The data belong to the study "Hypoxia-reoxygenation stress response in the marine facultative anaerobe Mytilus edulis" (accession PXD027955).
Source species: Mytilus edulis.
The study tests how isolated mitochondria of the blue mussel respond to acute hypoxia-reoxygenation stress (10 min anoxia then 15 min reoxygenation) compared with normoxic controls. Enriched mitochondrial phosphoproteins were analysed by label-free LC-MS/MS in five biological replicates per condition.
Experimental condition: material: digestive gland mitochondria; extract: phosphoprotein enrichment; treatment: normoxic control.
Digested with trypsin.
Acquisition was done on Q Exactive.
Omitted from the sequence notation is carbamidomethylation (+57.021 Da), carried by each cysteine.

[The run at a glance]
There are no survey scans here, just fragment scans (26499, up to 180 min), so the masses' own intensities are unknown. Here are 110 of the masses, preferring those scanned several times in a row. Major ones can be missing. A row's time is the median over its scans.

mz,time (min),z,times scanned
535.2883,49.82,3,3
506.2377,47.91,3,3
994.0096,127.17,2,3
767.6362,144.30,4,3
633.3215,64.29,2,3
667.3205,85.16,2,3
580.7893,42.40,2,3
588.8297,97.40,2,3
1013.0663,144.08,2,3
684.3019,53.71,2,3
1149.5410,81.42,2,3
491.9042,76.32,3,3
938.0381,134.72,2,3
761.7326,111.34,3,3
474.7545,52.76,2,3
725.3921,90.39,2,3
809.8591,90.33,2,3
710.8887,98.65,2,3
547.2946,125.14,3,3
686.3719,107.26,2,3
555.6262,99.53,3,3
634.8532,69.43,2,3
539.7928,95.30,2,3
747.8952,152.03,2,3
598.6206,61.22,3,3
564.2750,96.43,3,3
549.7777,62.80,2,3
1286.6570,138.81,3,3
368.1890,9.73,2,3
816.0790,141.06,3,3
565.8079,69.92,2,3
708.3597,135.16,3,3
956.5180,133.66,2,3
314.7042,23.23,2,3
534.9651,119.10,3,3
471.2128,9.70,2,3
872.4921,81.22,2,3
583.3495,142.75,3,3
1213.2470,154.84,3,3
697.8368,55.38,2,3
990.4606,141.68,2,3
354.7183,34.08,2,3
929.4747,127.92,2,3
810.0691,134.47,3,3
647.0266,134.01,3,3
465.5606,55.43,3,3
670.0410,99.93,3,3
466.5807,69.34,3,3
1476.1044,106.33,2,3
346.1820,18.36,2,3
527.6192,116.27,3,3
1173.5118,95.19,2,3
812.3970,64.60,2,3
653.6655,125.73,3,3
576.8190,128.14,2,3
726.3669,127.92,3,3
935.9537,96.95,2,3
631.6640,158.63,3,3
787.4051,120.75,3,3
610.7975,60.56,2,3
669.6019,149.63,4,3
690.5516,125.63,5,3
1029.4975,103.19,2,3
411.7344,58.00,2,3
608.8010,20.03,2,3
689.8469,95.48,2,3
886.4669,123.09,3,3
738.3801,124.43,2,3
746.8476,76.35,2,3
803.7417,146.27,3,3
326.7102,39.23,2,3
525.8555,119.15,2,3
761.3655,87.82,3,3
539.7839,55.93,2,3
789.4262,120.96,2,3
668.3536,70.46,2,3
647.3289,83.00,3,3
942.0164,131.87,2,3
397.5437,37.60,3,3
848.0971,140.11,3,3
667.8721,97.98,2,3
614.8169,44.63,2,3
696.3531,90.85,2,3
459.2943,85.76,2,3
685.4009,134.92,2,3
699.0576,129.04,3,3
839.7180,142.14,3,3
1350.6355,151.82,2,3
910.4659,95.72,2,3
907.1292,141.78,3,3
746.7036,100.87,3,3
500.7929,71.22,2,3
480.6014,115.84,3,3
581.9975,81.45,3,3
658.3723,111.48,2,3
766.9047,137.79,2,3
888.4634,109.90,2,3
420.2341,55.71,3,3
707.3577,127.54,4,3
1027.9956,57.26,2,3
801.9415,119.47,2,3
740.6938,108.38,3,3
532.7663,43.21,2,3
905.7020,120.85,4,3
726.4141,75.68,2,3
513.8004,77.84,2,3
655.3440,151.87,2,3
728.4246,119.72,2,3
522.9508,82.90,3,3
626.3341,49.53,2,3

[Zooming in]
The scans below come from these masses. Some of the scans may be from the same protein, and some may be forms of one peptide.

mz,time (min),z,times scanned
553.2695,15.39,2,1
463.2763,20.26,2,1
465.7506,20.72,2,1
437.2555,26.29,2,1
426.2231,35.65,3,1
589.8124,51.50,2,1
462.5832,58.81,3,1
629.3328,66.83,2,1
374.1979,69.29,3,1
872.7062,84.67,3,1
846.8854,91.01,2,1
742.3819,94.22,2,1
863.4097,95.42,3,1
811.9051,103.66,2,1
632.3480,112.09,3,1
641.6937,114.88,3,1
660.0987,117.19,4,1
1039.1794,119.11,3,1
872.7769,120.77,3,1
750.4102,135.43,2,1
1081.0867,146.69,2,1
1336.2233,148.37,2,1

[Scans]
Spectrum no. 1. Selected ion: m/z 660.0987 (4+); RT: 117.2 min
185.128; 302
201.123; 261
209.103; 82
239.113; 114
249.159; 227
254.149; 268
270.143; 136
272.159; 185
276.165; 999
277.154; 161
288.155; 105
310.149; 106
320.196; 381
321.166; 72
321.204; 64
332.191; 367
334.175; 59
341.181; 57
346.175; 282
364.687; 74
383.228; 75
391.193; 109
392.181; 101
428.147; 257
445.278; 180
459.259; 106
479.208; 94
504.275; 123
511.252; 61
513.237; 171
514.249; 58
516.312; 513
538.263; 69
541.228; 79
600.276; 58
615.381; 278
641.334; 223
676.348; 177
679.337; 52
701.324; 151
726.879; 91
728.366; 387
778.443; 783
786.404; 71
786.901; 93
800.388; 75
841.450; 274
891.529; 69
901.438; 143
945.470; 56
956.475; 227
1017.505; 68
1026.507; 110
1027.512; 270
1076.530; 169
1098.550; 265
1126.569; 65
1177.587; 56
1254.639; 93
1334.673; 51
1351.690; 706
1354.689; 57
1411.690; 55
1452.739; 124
Proposed peptide: none found

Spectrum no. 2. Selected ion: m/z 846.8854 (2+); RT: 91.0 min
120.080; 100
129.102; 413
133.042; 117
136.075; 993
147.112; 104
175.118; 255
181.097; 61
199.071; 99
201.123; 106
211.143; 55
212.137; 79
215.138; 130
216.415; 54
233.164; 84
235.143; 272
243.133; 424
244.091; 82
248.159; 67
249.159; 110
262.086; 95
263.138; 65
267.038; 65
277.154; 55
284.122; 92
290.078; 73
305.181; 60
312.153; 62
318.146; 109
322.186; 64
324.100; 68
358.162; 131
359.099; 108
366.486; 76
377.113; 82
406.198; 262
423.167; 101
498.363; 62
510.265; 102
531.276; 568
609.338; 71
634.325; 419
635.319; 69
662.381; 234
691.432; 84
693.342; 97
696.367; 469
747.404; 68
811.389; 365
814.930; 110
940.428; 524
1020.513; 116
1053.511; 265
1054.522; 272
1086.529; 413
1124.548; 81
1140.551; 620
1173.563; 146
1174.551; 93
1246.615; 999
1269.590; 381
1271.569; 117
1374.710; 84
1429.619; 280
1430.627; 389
Proposed peptide: VYCESLEDSVSTFR picked at isotope +1
Est. probability: 0.99
Protein: Sorting nexin-16 (MEDL_58853, A0A8S3ULL2)
Peak assignments: 175.118 = y1 | 322.186 = y2 | 510.265 = y4 | 609.338 = y5 | 696.367 = y6 | 811.389 = y7 | 406.198 = y7++ | 940.428 = y8 | 1053.511 = y9 | 1140.551 = y10 | 1269.590 = y11 | 1429.619 = y12 | 263.138 = b2 | 423.167 = b3 | 235.143 = a2 | 201.123 = int(SL) | 215.138 = int(LE-CO) | 243.133 = int(LE) | 262.086 = int(CE-CO) | 290.078 = int(CE) | 324.100 = int(YC) | 358.162 = int(LED) | 359.099 = int(CES-H2O) | 377.113 = int(CES) | 120.080 = F immonium | 133.042 = C(cam) immonium | 136.075 = Y immonium | 1054.522 = y9 isotope | 1430.627 = y12 isotope

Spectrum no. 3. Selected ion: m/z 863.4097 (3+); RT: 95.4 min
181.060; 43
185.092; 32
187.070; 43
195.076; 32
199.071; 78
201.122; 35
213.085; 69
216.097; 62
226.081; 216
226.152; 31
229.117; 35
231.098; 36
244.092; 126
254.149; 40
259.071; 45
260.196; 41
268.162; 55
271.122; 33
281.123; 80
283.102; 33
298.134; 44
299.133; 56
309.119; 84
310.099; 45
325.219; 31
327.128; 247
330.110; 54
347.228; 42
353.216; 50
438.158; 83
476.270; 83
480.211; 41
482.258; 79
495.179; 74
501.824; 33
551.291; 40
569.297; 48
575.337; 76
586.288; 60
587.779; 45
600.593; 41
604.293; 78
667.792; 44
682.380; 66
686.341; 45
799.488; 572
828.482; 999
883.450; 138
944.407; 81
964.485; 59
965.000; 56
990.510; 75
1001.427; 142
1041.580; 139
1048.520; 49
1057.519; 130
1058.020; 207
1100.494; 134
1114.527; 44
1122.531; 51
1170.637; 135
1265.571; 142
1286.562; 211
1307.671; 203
Proposed peptide: ENTEGEYTNLEHENVPGVVESLK picked at isotope +1
Est. probability: 0.75
Alternative assignments: ENTEGEYTN[+0.9840]LEHENVPGVVESLK - 0.25
Either deamidation, or the instrument picked a heavier isotope.
Protein: Isocitrate dehydrogenase [NAD] subunit, mitochondrial (MEDL_25623, A0A8S3RXX1)
Peak assignments, assuming the first: 260.196 = y2 | 347.228 = y3 | 476.270 = y4 | 575.337 = y5 | 828.482 = y8 | 1041.580 = y10 | 1170.637 = y11 | 964.485 = y17++ | 1057.519 = y19++ | 244.092 = b2 | 1048.520 = y19-H2O++ | 226.081 = b2-H2O | 327.128 = b3-H2O | 216.097 = a2 | 187.070 = int(EG) | 201.122 = int(SL) | 213.085 = int(TE-H2O) | 229.117 = int(VE) | 231.098 = int(TE) | 254.149 = int(VPG) | 353.216 = int(VPGV) | 482.258 = int(PGVVE) | 1058.020 = y19++ isotope

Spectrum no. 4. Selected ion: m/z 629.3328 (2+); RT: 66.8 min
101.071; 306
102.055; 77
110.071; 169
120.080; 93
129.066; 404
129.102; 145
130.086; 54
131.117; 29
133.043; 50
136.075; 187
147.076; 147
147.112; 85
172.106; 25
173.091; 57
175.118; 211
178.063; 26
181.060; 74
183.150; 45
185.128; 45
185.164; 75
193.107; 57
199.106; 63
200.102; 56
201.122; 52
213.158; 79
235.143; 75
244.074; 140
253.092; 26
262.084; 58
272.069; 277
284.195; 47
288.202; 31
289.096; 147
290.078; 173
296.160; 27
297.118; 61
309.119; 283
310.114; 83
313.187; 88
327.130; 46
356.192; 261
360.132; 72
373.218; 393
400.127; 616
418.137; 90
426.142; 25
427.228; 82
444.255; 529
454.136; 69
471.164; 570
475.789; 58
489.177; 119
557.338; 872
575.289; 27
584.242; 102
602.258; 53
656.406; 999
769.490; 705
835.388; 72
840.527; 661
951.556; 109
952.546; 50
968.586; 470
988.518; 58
Proposed peptide: ECQALVLAPTR
Est. probability: 0.99
Protein: RNA helicase (MEDL_16796, A0A8S3R558)
Peak assignments: 175.118 = y1 | 373.218 = y3 | 444.255 = y4 | 557.338 = y5 | 656.406 = y6 | 769.490 = y7 | 840.527 = y8 | 968.586 = y9 | 290.078 = b2 | 418.137 = b3 | 489.177 = b4 | 602.258 = b5 | 356.192 = y3-NH3 | 427.228 = y4-NH3 | 951.556 = y9-NH3 | 475.789 = y9-H2O++ | 272.069 = b2-H2O | 400.127 = b3-H2O | 471.164 = b4-H2O | 584.242 = b5-H2O | 102.055 = a1 | 262.084 = a2 | 172.106 = int(QA-CO) | 185.128 = int(AL) | 185.164 = int(LV-CO) | 199.106 = int(PT) | 200.102 = int(QA) | 213.158 = int(LV) | 284.195 = int(ALV) | 289.096 = int(CQ) | 313.187 = int(QAL) | 360.132 = int(CQA) | 101.071 = Q immonium | 133.043 = C(cam) immonium

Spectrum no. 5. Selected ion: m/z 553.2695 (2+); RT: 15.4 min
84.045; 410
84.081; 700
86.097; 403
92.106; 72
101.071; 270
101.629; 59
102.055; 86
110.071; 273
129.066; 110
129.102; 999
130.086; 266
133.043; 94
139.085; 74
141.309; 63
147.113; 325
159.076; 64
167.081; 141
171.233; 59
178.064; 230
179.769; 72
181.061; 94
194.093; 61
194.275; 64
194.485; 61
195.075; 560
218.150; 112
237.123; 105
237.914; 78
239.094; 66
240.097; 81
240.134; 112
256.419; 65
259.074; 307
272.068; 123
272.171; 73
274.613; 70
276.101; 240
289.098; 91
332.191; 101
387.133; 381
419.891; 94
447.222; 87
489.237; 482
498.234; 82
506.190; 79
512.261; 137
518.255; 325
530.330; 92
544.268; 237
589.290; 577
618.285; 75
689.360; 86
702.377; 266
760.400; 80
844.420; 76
Proposed peptide: QM[+15.9949]QLAADNAK
Est. probability: 0.99
Protein: LolA-like domain-containing protein (MEDL_39701, A0A8S3T7C5)
Peak assignments: 147.113 = y1 | 218.150 = y2 | 332.191 = y3 | 447.222 = y4 | 518.255 = y5 | 589.290 = y6 | 702.377 = y7 | 489.237 = y9++ | 276.101 = b2 | 129.102 = y1-H2O | 130.086 = y1-NH3 | 259.074 = b2-NH3 | 387.133 = b3-NH3 | 101.071 = a1 | 544.268 = precursor-H2O++ | 84.045 = Q-NH3 immonium | 84.081 = K-NH3 immonium | 86.097 = L/I immonium

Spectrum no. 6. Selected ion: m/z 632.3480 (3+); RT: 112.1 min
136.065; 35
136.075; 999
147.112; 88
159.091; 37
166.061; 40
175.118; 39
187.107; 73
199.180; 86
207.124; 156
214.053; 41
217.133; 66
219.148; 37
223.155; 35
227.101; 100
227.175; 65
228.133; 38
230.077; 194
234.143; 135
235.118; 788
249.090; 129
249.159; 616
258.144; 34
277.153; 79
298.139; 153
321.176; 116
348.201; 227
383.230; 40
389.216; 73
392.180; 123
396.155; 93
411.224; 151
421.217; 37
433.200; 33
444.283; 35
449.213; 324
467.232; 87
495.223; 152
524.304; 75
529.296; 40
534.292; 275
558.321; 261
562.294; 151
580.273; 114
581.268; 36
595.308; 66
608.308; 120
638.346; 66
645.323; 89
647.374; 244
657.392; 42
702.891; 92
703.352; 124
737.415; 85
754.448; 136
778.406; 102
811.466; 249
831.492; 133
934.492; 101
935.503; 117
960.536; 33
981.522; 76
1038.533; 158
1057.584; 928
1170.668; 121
Proposed peptide: no peptide assigned

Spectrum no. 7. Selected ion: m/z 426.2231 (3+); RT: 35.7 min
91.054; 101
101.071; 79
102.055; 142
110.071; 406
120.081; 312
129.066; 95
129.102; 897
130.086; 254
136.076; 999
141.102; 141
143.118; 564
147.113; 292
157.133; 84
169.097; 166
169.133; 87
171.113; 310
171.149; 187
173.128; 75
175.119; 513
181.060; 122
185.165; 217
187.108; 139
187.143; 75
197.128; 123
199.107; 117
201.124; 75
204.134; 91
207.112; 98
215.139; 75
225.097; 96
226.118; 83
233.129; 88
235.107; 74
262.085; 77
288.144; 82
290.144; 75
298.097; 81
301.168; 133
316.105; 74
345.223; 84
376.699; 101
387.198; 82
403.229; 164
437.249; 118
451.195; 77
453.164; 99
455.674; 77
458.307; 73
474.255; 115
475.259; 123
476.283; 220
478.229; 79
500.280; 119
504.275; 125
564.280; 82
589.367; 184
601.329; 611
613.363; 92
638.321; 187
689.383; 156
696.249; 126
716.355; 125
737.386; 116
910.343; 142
Proposed peptide: TPAYKDPTIDR
Est. probability: 0.99
Protein: a variant or close relative of REL (MEDL_2397, A0A8S3PVQ6)
Peak assignments: 175.119 = y1 | 290.144 = y2 | 403.229 = y3 | 504.275 = y4 | 601.329 = y5 | 301.168 = y5++ | 716.355 = y6 | 199.107 = b2 | 387.198 = b7++ | 171.113 = a2 | 478.229 = int(AYKD) | 136.076 = Y immonium

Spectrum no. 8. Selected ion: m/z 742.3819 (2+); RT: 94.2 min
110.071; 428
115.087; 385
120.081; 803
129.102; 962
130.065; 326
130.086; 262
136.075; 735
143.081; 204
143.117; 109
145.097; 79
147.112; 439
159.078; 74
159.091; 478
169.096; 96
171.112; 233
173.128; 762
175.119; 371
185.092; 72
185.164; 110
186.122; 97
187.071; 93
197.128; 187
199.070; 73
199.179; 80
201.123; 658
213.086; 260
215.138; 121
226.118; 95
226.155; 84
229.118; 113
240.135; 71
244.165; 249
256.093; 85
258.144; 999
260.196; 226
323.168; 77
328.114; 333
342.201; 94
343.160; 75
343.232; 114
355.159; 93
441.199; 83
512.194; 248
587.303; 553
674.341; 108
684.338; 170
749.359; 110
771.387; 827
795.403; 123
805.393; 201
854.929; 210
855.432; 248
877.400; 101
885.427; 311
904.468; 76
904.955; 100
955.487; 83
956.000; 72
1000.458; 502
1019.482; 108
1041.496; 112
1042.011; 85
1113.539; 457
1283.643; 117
Proposed peptide: SLGLLDNPSPDDIK
Est. probability: 0.99
Protein: REL (MEDL_2397, A0A8S3PVQ6)
Peak assignments: 147.112 = y1 | 260.196 = y2 | 587.303 = y5 | 674.341 = y6 | 771.387 = y7 | 885.427 = y8 | 1000.458 = y9 | 1113.539 = y10 | 1283.643 = y12 | 201.123 = b2 | 258.144 = b3 | 129.102 = y1-H2O | 130.086 = y1-NH3 | 240.135 = b3-H2O | 173.128 = a2 | 328.114 = int(PDD) | 342.201 = int(LLD) | 343.160 = int(LDN) | 441.199 = int(PDDI) | 512.194 = int(PSPDD)

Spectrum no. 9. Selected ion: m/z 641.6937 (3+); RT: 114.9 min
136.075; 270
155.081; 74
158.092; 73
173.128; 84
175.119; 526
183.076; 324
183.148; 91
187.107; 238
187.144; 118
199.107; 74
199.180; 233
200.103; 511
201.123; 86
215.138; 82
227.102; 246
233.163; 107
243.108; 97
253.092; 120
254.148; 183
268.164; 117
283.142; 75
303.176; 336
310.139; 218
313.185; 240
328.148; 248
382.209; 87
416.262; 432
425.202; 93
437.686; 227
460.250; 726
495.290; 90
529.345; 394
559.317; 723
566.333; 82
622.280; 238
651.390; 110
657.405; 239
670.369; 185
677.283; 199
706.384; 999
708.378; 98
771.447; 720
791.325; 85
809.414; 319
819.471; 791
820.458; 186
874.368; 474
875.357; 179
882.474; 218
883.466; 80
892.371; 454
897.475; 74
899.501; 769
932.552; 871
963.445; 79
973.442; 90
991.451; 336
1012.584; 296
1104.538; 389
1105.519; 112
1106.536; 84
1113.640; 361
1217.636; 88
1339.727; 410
Proposed peptide: AQLASLPETLQNQLLQR
Est. probability: 0.99
Protein: REL (MEDL_2397, A0A8S3PVQ6)
Peak assignments: 175.119 = y1 | 303.176 = y2 | 416.262 = y3 | 529.345 = y4 | 657.405 = y5 | 771.447 = y6 | 899.501 = y7 | 1012.584 = y8 | 1113.640 = y9 | 1339.727 = y11 | 670.369 = y11++ | 200.103 = b2 | 313.185 = b3 | 158.092 = y1-NH3 | 882.474 = y7-NH3 | 183.076 = b2-NH3 | 566.333 = b6-H2O | 310.139 = int(PET-H2O) | 328.148 = int(PET)

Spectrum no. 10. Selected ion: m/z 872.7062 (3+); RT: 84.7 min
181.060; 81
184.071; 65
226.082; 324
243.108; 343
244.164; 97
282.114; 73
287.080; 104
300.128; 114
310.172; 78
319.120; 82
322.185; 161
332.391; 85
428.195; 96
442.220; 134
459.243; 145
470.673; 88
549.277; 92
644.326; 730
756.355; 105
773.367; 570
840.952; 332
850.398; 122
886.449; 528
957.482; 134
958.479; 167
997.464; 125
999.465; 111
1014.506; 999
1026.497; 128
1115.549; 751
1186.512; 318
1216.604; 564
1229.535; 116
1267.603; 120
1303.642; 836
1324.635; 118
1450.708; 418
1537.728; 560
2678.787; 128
Proposed peptide: none found

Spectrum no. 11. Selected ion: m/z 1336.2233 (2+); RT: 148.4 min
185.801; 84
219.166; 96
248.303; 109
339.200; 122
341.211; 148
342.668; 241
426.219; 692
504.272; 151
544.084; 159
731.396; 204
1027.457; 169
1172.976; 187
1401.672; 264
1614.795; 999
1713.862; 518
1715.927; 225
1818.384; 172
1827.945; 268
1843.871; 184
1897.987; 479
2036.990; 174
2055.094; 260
Proposed peptide: IGYLGLGVALVGGVAQTALYNVDGGHR picked at isotope +1
Est. probability: 0.60
Protein: Prohibitin (MEDL_50108, A0A8S3U687), if the peptide is right
Peak assignments: 426.219 = y4 | 1401.672 = y13 | 1614.795 = y16 | 1713.862 = y17 | 1897.987 = y19 | 504.272 = b5

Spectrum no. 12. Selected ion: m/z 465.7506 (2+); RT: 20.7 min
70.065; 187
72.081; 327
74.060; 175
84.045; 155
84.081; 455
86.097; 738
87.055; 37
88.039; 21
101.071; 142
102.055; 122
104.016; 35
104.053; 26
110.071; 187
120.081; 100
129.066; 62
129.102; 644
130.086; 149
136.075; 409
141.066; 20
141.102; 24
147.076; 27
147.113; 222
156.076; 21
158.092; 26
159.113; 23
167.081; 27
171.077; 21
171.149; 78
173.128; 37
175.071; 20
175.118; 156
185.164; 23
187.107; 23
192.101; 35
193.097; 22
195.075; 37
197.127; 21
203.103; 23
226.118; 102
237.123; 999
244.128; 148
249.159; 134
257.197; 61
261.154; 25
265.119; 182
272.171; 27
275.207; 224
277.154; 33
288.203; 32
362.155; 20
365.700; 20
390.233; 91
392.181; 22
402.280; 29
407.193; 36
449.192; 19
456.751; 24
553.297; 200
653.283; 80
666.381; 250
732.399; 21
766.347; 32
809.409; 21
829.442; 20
Proposed peptide: none found

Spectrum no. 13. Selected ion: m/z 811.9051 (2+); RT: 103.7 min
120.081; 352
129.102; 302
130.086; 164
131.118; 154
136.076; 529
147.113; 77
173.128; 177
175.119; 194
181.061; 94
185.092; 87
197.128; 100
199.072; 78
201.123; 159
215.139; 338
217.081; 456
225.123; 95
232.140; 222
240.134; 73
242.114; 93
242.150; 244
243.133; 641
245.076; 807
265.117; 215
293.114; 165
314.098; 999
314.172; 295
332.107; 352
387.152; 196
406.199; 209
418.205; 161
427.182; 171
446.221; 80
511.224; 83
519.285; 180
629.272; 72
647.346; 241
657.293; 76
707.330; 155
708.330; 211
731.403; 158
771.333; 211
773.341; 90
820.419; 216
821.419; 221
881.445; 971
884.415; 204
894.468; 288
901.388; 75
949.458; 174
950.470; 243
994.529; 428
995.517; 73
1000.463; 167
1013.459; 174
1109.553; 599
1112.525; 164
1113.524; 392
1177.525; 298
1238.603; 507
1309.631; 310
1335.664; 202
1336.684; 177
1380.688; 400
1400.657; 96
Proposed peptide: LEAAEDIAYQLSGSR
Est. probability: 0.99
Protein: Prohibitin (MEDL_50108, A0A8S3U687)
Peak assignments: 175.119 = y1 | 406.199 = y4 | 519.285 = y5 | 647.346 = y6 | 881.445 = y8 | 994.529 = y9 | 1109.553 = y10 | 1238.603 = y11 | 1309.631 = y12 | 1380.688 = y13 | 243.133 = b2 | 314.172 = b3 | 629.272 = b6 | 225.123 = b2-H2O | 215.139 = a2 | 387.152 = int(AAED) | 136.076 = Y immonium

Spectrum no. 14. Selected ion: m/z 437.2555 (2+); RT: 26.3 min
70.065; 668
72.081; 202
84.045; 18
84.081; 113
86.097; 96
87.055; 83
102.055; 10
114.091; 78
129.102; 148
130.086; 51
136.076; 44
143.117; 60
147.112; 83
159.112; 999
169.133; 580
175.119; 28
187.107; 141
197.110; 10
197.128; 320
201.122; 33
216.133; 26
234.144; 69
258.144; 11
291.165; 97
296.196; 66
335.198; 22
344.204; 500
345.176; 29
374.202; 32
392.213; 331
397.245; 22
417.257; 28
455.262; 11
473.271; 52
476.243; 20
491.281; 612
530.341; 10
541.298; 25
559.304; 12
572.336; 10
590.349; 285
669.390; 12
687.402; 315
Proposed peptide: SVPVVTGSK
Est. probability: 0.99
Protein: Prohibitin (MEDL_50108, A0A8S3U687)
Peak assignments: 147.112 = y1 | 234.144 = y2 | 291.165 = y3 | 392.213 = y4 | 491.281 = y5 | 590.349 = y6 | 687.402 = y7 | 344.204 = y7++ | 187.107 = b2 | 129.102 = y1-H2O | 130.086 = y1-NH3 | 216.133 = y2-H2O | 374.202 = y4-H2O | 473.271 = y5-H2O | 572.336 = y6-H2O | 669.390 = y7-H2O | 335.198 = y7-H2O++ | 159.112 = a2 | 169.133 = int(VP-CO) | 197.128 = int(VP) | 201.122 = int(VT) | 258.144 = int(VTG) | 296.196 = int(VPV) | 345.176 = int(VTGS) | 397.245 = int(PVVT) | 541.298 = int(PVVTGS) | 70.065 = P immonium | 72.081 = V immonium | 84.081 = K-NH3 immonium

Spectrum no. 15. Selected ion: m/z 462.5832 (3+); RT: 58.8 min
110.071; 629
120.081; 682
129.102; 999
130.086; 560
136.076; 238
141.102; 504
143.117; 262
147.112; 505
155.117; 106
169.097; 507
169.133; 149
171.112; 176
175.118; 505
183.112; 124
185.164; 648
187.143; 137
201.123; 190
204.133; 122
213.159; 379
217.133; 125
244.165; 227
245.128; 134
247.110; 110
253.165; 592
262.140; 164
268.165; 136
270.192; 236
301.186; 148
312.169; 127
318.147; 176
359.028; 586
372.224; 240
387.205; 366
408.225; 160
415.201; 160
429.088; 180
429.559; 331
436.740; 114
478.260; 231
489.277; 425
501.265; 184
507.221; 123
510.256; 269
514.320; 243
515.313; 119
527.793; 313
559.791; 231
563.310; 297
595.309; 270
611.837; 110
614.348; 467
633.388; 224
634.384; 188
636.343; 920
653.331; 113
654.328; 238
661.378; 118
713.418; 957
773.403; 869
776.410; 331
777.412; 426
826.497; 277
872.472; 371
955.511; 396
Proposed peptide: VPAVM[+15.9949]VHFNTVR
Est. probability: 0.99
Protein: ATP1B (MEDL_42908, A0A8S3TET5)
Peak assignments: 175.118 = y1 | 489.277 = y4 | 636.343 = y5 | 773.403 = y6 | 387.205 = y6++ | 872.472 = y7 | 436.740 = y7++ | 510.256 = y8++ | 559.791 = y9++ | 595.309 = y10++ | 429.559 = y11+++ | 268.165 = b3 | 955.511 = y8-CH4SO | 478.260 = y8-CH4SO++ | 527.793 = y9-CH4SO++ | 563.310 = y10-CH4SO++ | 169.133 = a2 | 318.147 = int(AVM[+15.9949]) | 415.201 = int(PAVM[+15.9949]) | 110.071 = H immonium | 120.081 = F immonium

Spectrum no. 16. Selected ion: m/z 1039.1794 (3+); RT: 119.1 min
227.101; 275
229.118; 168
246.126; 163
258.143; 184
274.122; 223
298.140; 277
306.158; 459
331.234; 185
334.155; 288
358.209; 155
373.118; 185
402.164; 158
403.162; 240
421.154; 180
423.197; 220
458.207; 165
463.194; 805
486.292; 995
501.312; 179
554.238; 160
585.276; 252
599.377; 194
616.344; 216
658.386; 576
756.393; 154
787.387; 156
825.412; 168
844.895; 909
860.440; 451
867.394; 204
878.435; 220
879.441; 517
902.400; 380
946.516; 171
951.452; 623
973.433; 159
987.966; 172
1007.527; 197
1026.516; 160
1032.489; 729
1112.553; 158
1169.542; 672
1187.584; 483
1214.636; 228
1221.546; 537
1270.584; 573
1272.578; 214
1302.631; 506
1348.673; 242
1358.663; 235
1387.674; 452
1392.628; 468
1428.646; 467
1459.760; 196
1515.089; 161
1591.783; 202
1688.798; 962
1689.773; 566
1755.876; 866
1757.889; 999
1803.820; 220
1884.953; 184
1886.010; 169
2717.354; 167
Proposed peptide: AGISGEQLSICLEPEAASLYCQHLPIEK picked at isotope +2
Est. probability: 0.60
Protein: Uncharacterized protein (MEDL_42676, A0A8S3T7F4), if the peptide is right
Peak assignments: 486.292 = y4 | 599.377 = y5 | 1187.584 = y9 | 1755.876 = y15 | 878.435 = y15++ | 756.393 = b8 | 1358.663 = b13 | 258.143 = y2-H2O | 825.412 = b9-H2O

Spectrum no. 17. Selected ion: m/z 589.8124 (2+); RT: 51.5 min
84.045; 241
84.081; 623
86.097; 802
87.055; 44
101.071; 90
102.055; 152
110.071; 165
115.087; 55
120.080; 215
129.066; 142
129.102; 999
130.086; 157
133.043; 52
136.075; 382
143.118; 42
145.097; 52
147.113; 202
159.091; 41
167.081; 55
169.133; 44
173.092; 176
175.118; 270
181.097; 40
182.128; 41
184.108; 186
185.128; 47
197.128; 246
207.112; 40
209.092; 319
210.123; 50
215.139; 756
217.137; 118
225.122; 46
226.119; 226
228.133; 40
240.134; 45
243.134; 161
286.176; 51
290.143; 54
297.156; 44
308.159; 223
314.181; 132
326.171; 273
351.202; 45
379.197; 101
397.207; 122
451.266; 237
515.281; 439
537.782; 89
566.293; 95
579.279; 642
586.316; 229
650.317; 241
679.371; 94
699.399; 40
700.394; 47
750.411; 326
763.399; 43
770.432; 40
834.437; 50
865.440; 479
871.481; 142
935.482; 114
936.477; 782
Proposed peptide: NKADALDIYR
Est. probability: 0.99
Protein: Uncharacterized protein (MEDL_42676, A0A8S3T7F4)
Peak assignments: 175.118 = y1 | 451.266 = y3 | 566.293 = y4 | 679.371 = y5 | 750.411 = y6 | 865.440 = y7 | 936.477 = y8 | 314.181 = b3 | 226.119 = b2-NH3 | 297.156 = b3-NH3 | 87.055 = a1 | 84.081 = K-NH3 immonium | 86.097 = L/I immonium | 136.075 = Y immonium
Likely interfering peptide: EITALAPSTM[+15.9949]K [z=2] - 147.113 = y1 | 243.134 = b2 | 579.279 = y5 | 650.317 = y6 | 763.399 = y7 | 834.437 = y8 | 935.482 = y9

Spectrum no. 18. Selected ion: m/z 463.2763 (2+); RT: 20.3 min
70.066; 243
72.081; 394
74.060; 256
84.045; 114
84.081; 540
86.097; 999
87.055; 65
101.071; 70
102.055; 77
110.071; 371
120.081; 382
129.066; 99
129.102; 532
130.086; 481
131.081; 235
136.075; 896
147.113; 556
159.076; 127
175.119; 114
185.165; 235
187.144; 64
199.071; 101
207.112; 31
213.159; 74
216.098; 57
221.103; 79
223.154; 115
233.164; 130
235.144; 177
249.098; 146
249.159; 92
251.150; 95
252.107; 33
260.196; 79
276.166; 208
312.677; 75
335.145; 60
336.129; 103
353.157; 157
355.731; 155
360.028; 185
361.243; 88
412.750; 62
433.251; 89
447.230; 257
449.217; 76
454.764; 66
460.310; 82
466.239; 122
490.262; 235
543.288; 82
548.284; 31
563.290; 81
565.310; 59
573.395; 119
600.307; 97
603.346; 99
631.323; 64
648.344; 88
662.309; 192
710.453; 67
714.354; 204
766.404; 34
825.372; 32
Proposed peptide: TNHLVTIK
Est. probability: 0.99
Protein: ATP1B (MEDL_42908, A0A8S3TET5)
Peak assignments: 147.113 = y1 | 260.196 = y2 | 361.243 = y3 | 460.310 = y4 | 573.395 = y5 | 710.453 = y6 | 355.731 = y6++ | 412.750 = y7++ | 216.098 = b2 | 353.157 = b3 | 466.239 = b4 | 565.310 = b5 | 129.102 = y1-H2O | 130.086 = y1-NH3 | 199.071 = b2-NH3 | 335.145 = b3-H2O | 336.129 = b3-NH3 | 449.217 = b4-NH3 | 548.284 = b5-NH3 | 648.344 = b6-H2O | 74.060 = a1 | 454.764 = precursor-NH3++ | 185.165 = int(LV-CO) | 213.159 = int(LV) | 223.154 = int(HL-CO) | 251.150 = int(HL) | 252.107 = int(NH) | 72.081 = V immonium | 84.081 = K-NH3 immonium | 86.097 = L/I immonium | 87.055 = N immonium | 110.071 = H immonium

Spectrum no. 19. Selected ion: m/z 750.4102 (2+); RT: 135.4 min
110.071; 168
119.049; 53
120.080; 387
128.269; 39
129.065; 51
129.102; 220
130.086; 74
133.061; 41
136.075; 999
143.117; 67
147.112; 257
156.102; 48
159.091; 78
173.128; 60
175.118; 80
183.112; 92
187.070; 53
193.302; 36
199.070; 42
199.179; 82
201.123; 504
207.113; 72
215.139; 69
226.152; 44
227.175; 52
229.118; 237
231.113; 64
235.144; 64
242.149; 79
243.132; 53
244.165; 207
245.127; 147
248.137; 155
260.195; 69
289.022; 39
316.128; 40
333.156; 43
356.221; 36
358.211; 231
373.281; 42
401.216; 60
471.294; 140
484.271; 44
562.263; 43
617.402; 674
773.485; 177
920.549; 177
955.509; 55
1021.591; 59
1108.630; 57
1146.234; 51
Proposed peptide: EVYSTFGVPFLLK
Est. probability: 0.99
Protein: ubiquitinyl hydrolase 1 (MEDL_23998, A0A8S3RUN1)
Peak assignments: 147.112 = y1 | 260.195 = y2 | 373.281 = y3 | 617.402 = y5 | 773.485 = y7 | 920.549 = y8 | 1021.591 = y9 | 1108.630 = y10 | 229.118 = b2 | 129.102 = y1-H2O | 130.086 = y1-NH3 | 201.123 = a2 | 199.179 = int(LL-CO) | 227.175 = int(LL) | 245.127 = int(PF) | 358.211 = int(PFL) | 401.216 = int(FGVP) | 471.294 = int(PFLL) | 120.080 = F immonium | 136.075 = Y immonium

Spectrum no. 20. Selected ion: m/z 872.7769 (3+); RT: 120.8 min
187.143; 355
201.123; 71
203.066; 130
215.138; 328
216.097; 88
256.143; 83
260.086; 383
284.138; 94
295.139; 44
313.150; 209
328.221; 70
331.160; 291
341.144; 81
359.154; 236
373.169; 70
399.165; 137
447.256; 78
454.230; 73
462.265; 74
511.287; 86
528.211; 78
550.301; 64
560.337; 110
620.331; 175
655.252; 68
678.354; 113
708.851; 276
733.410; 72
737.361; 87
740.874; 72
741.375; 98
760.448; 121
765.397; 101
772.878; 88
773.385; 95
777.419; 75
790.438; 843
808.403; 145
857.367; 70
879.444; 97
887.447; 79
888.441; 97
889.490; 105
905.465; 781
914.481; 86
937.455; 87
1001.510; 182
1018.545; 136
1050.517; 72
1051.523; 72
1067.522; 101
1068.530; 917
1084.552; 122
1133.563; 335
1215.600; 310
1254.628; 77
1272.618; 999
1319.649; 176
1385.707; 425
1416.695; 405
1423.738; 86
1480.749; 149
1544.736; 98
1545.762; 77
Proposed peptide: NTVTLLTGDGVGPELM[+15.9949]SHVQEVFR picked at isotope +1
Est. probability: 0.90
Protein: Isocitrate dehydrogenase [NAD] subunit, mitochondrial (MEDL_25623, A0A8S3RXX1)
Peak assignments: 550.301 = y4 | 678.354 = y5 | 777.419 = y6 | 914.481 = y7 | 1001.510 = y8 | 1544.736 = y13 | 772.878 = y13++ | 216.097 = b2 | 1084.552 = y9-CH4SO | 1480.749 = y13-CH4SO | 740.874 = y13-CH4SO++ | 511.287 = b5-H2O | 741.375 = y13-CH4SO++ isotope | 773.385 = y13++ isotope

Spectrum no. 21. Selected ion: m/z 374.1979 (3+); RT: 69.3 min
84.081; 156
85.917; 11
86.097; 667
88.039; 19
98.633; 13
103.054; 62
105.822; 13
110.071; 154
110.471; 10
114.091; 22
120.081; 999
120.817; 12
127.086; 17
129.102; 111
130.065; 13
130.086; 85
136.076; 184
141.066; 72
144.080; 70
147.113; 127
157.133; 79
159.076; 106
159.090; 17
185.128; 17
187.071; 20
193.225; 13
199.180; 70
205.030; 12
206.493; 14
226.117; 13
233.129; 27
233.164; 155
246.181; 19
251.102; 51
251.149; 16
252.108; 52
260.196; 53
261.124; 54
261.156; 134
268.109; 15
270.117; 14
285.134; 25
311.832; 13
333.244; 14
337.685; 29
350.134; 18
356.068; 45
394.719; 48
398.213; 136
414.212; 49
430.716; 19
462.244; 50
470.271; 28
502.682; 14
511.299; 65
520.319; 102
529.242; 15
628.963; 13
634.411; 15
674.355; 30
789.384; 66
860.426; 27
Proposed peptide: FLADYLHNK
Est. probability: 0.99
Protein: Alpha-galactosidase (MEDL_21376, A0A8S3RFU0)
Peak assignments: 147.113 = y1 | 398.213 = y3 | 511.299 = y4 | 674.355 = y5 | 337.685 = y5++ | 789.384 = y6 | 261.156 = b2 | 860.426 = b7 | 430.716 = b7++ | 129.102 = y1-H2O | 130.086 = y1-NH3 | 233.164 = a2 | 157.133 = int(LA-CO) | 159.076 = int(AD-CO) | 185.128 = int(LA) | 187.071 = int(AD) | 251.149 = int(LH) | 252.108 = int(HN) | 350.134 = int(ADY) | 414.212 = int(YLH) | 529.242 = int(DYLH) | 84.081 = K-NH3 immonium | 86.097 = L/I immonium | 88.039 = D immonium | 110.071 = H immonium | 120.081 = F immonium | 136.076 = Y immonium

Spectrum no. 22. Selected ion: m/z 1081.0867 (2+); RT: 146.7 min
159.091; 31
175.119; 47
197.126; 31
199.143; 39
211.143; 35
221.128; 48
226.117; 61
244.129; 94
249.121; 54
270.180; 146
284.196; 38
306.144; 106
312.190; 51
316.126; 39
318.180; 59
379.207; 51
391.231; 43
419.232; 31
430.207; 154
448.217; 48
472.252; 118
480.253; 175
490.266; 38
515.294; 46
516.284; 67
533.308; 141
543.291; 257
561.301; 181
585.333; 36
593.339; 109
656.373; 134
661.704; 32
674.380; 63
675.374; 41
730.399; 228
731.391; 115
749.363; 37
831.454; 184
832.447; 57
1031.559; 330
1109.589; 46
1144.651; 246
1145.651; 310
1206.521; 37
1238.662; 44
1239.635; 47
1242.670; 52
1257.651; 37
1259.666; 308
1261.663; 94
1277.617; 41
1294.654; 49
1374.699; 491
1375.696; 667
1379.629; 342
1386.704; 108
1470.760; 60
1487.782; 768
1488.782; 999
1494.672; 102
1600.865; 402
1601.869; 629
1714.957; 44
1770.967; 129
Proposed peptide: AATFGLILDDISLTHLTFGR
Est. probability: 0.99
Protein: Prohibitin (MEDL_50108, A0A8S3U687)
Peak assignments: 175.119 = y1 | 379.207 = y3 | 480.253 = y4 | 593.339 = y5 | 730.399 = y6 | 831.454 = y7 | 1031.559 = y9 | 1144.651 = y10 | 1259.666 = y11 | 1374.699 = y12 | 1487.782 = y13 | 1600.865 = y14 | 1770.967 = y16 | 244.129 = b3 | 448.217 = b5 | 561.301 = b6 | 674.380 = b7 | 1470.760 = y13-NH3 | 226.117 = b3-H2O | 430.207 = b5-H2O | 543.291 = b6-H2O | 656.373 = b7-H2O | 832.447 = b16-H2O++ | 533.308 = a6 | 221.128 = int(TF-CO) | 249.121 = int(TF) | 284.196 = int(GLI) | 306.144 = int(TFG) | 318.180 = int(FGL) | 1145.651 = y10 isotope | 1375.696 = y12 isotope | 1488.782 = y13 isotope | 1601.869 = y14 isotope

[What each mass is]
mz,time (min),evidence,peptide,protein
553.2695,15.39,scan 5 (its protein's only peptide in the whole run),QM[+15.9949]QLAADNAK,LolA-like domain-containing protein (A0A8S3T7C5) (rests on one peptide)
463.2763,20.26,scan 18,TNHLVTIK,ATP1B (A0A8S3TET5)
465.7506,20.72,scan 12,not assigned,-
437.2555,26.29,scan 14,SVPVVTGSK,Prohibitin (A0A8S3U687)
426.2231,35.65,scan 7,TPAYKDPTIDR,a variant or close relative of REL (A0A8S3PVQ6)
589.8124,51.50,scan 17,NKADALDIYR,Uncharacterized protein (A0A8S3T7F4)
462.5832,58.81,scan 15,VPAVM[+15.9949]VHFNTVR,ATP1B (A0A8S3TET5)
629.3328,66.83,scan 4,ECQALVLAPTR,RNA helicase (A0A8S3R558)
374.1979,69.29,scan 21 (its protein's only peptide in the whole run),FLADYLHNK,Alpha-galactosidase (A0A8S3RFU0) (rests on one peptide)
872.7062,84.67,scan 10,not assigned,-
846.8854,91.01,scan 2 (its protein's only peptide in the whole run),VYCESLEDSVSTFR picked at isotope +1,Sorting nexin-16 (A0A8S3ULL2) (rests on one peptide)
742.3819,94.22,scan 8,SLGLLDNPSPDDIK,REL (A0A8S3PVQ6)
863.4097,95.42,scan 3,ENTEGEYTNLEHENVPGVVESLK picked at isotope +1 (uncertain),"Isocitrate dehydrogenase [NAD] subunit, mitochondrial (A0A8S3RXX1)"
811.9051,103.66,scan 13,LEAAEDIAYQLSGSR,Prohibitin (A0A8S3U687)
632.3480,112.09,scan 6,not assigned,-
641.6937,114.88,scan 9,AQLASLPETLQNQLLQR,REL (A0A8S3PVQ6)
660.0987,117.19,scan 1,not assigned,-
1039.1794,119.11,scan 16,AGISGEQLSICLEPEAASLYCQHLPIEK picked at isotope +2 (uncertain),"Uncharacterized protein (A0A8S3T7F4), if the peptide is right"
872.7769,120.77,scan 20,NTVTLLTGDGVGPELM[+15.9949]SHVQEVFR picked at isotope +1,"Isocitrate dehydrogenase [NAD] subunit, mitochondrial (A0A8S3RXX1)"
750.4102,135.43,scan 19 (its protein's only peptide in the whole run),EVYSTFGVPFLLK,ubiquitinyl hydrolase 1 (A0A8S3RUN1) (rests on one peptide)
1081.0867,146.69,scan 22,AATFGLILDDISLTHLTFGR,Prohibitin (A0A8S3U687)
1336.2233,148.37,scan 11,IGYLGLGVALVGGVAQTALYNVDGGHR picked at isotope +1 (uncertain),"Prohibitin (A0A8S3U687), if the peptide is right"

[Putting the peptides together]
- Scans 3 and 20: 2 peptides of Isocitrate dehydrogenase [NAD] subunit, mitochondrial (MEDL_25623, A0A8S3RXX1). These scans cover residues 47-70 and 160-182 of its 395 residues.
- Scans 7, 8 and 9: 3 peptides of REL (MEDL_2397, A0A8S3PVQ6) or of its close relatives.
- Scans 13, 14 and 22: 3 peptides of Prohibitin (MEDL_50108, A0A8S3U687). These scans cover residues 73-81, 156-175 and 224-238 of its 255 residues. Scan 11 may belong here too.
- Scans 15 and 18: 2 peptides of ATP1B (MEDL_42908, A0A8S3TET5). These scans cover residues 281-300 of its 401 residues.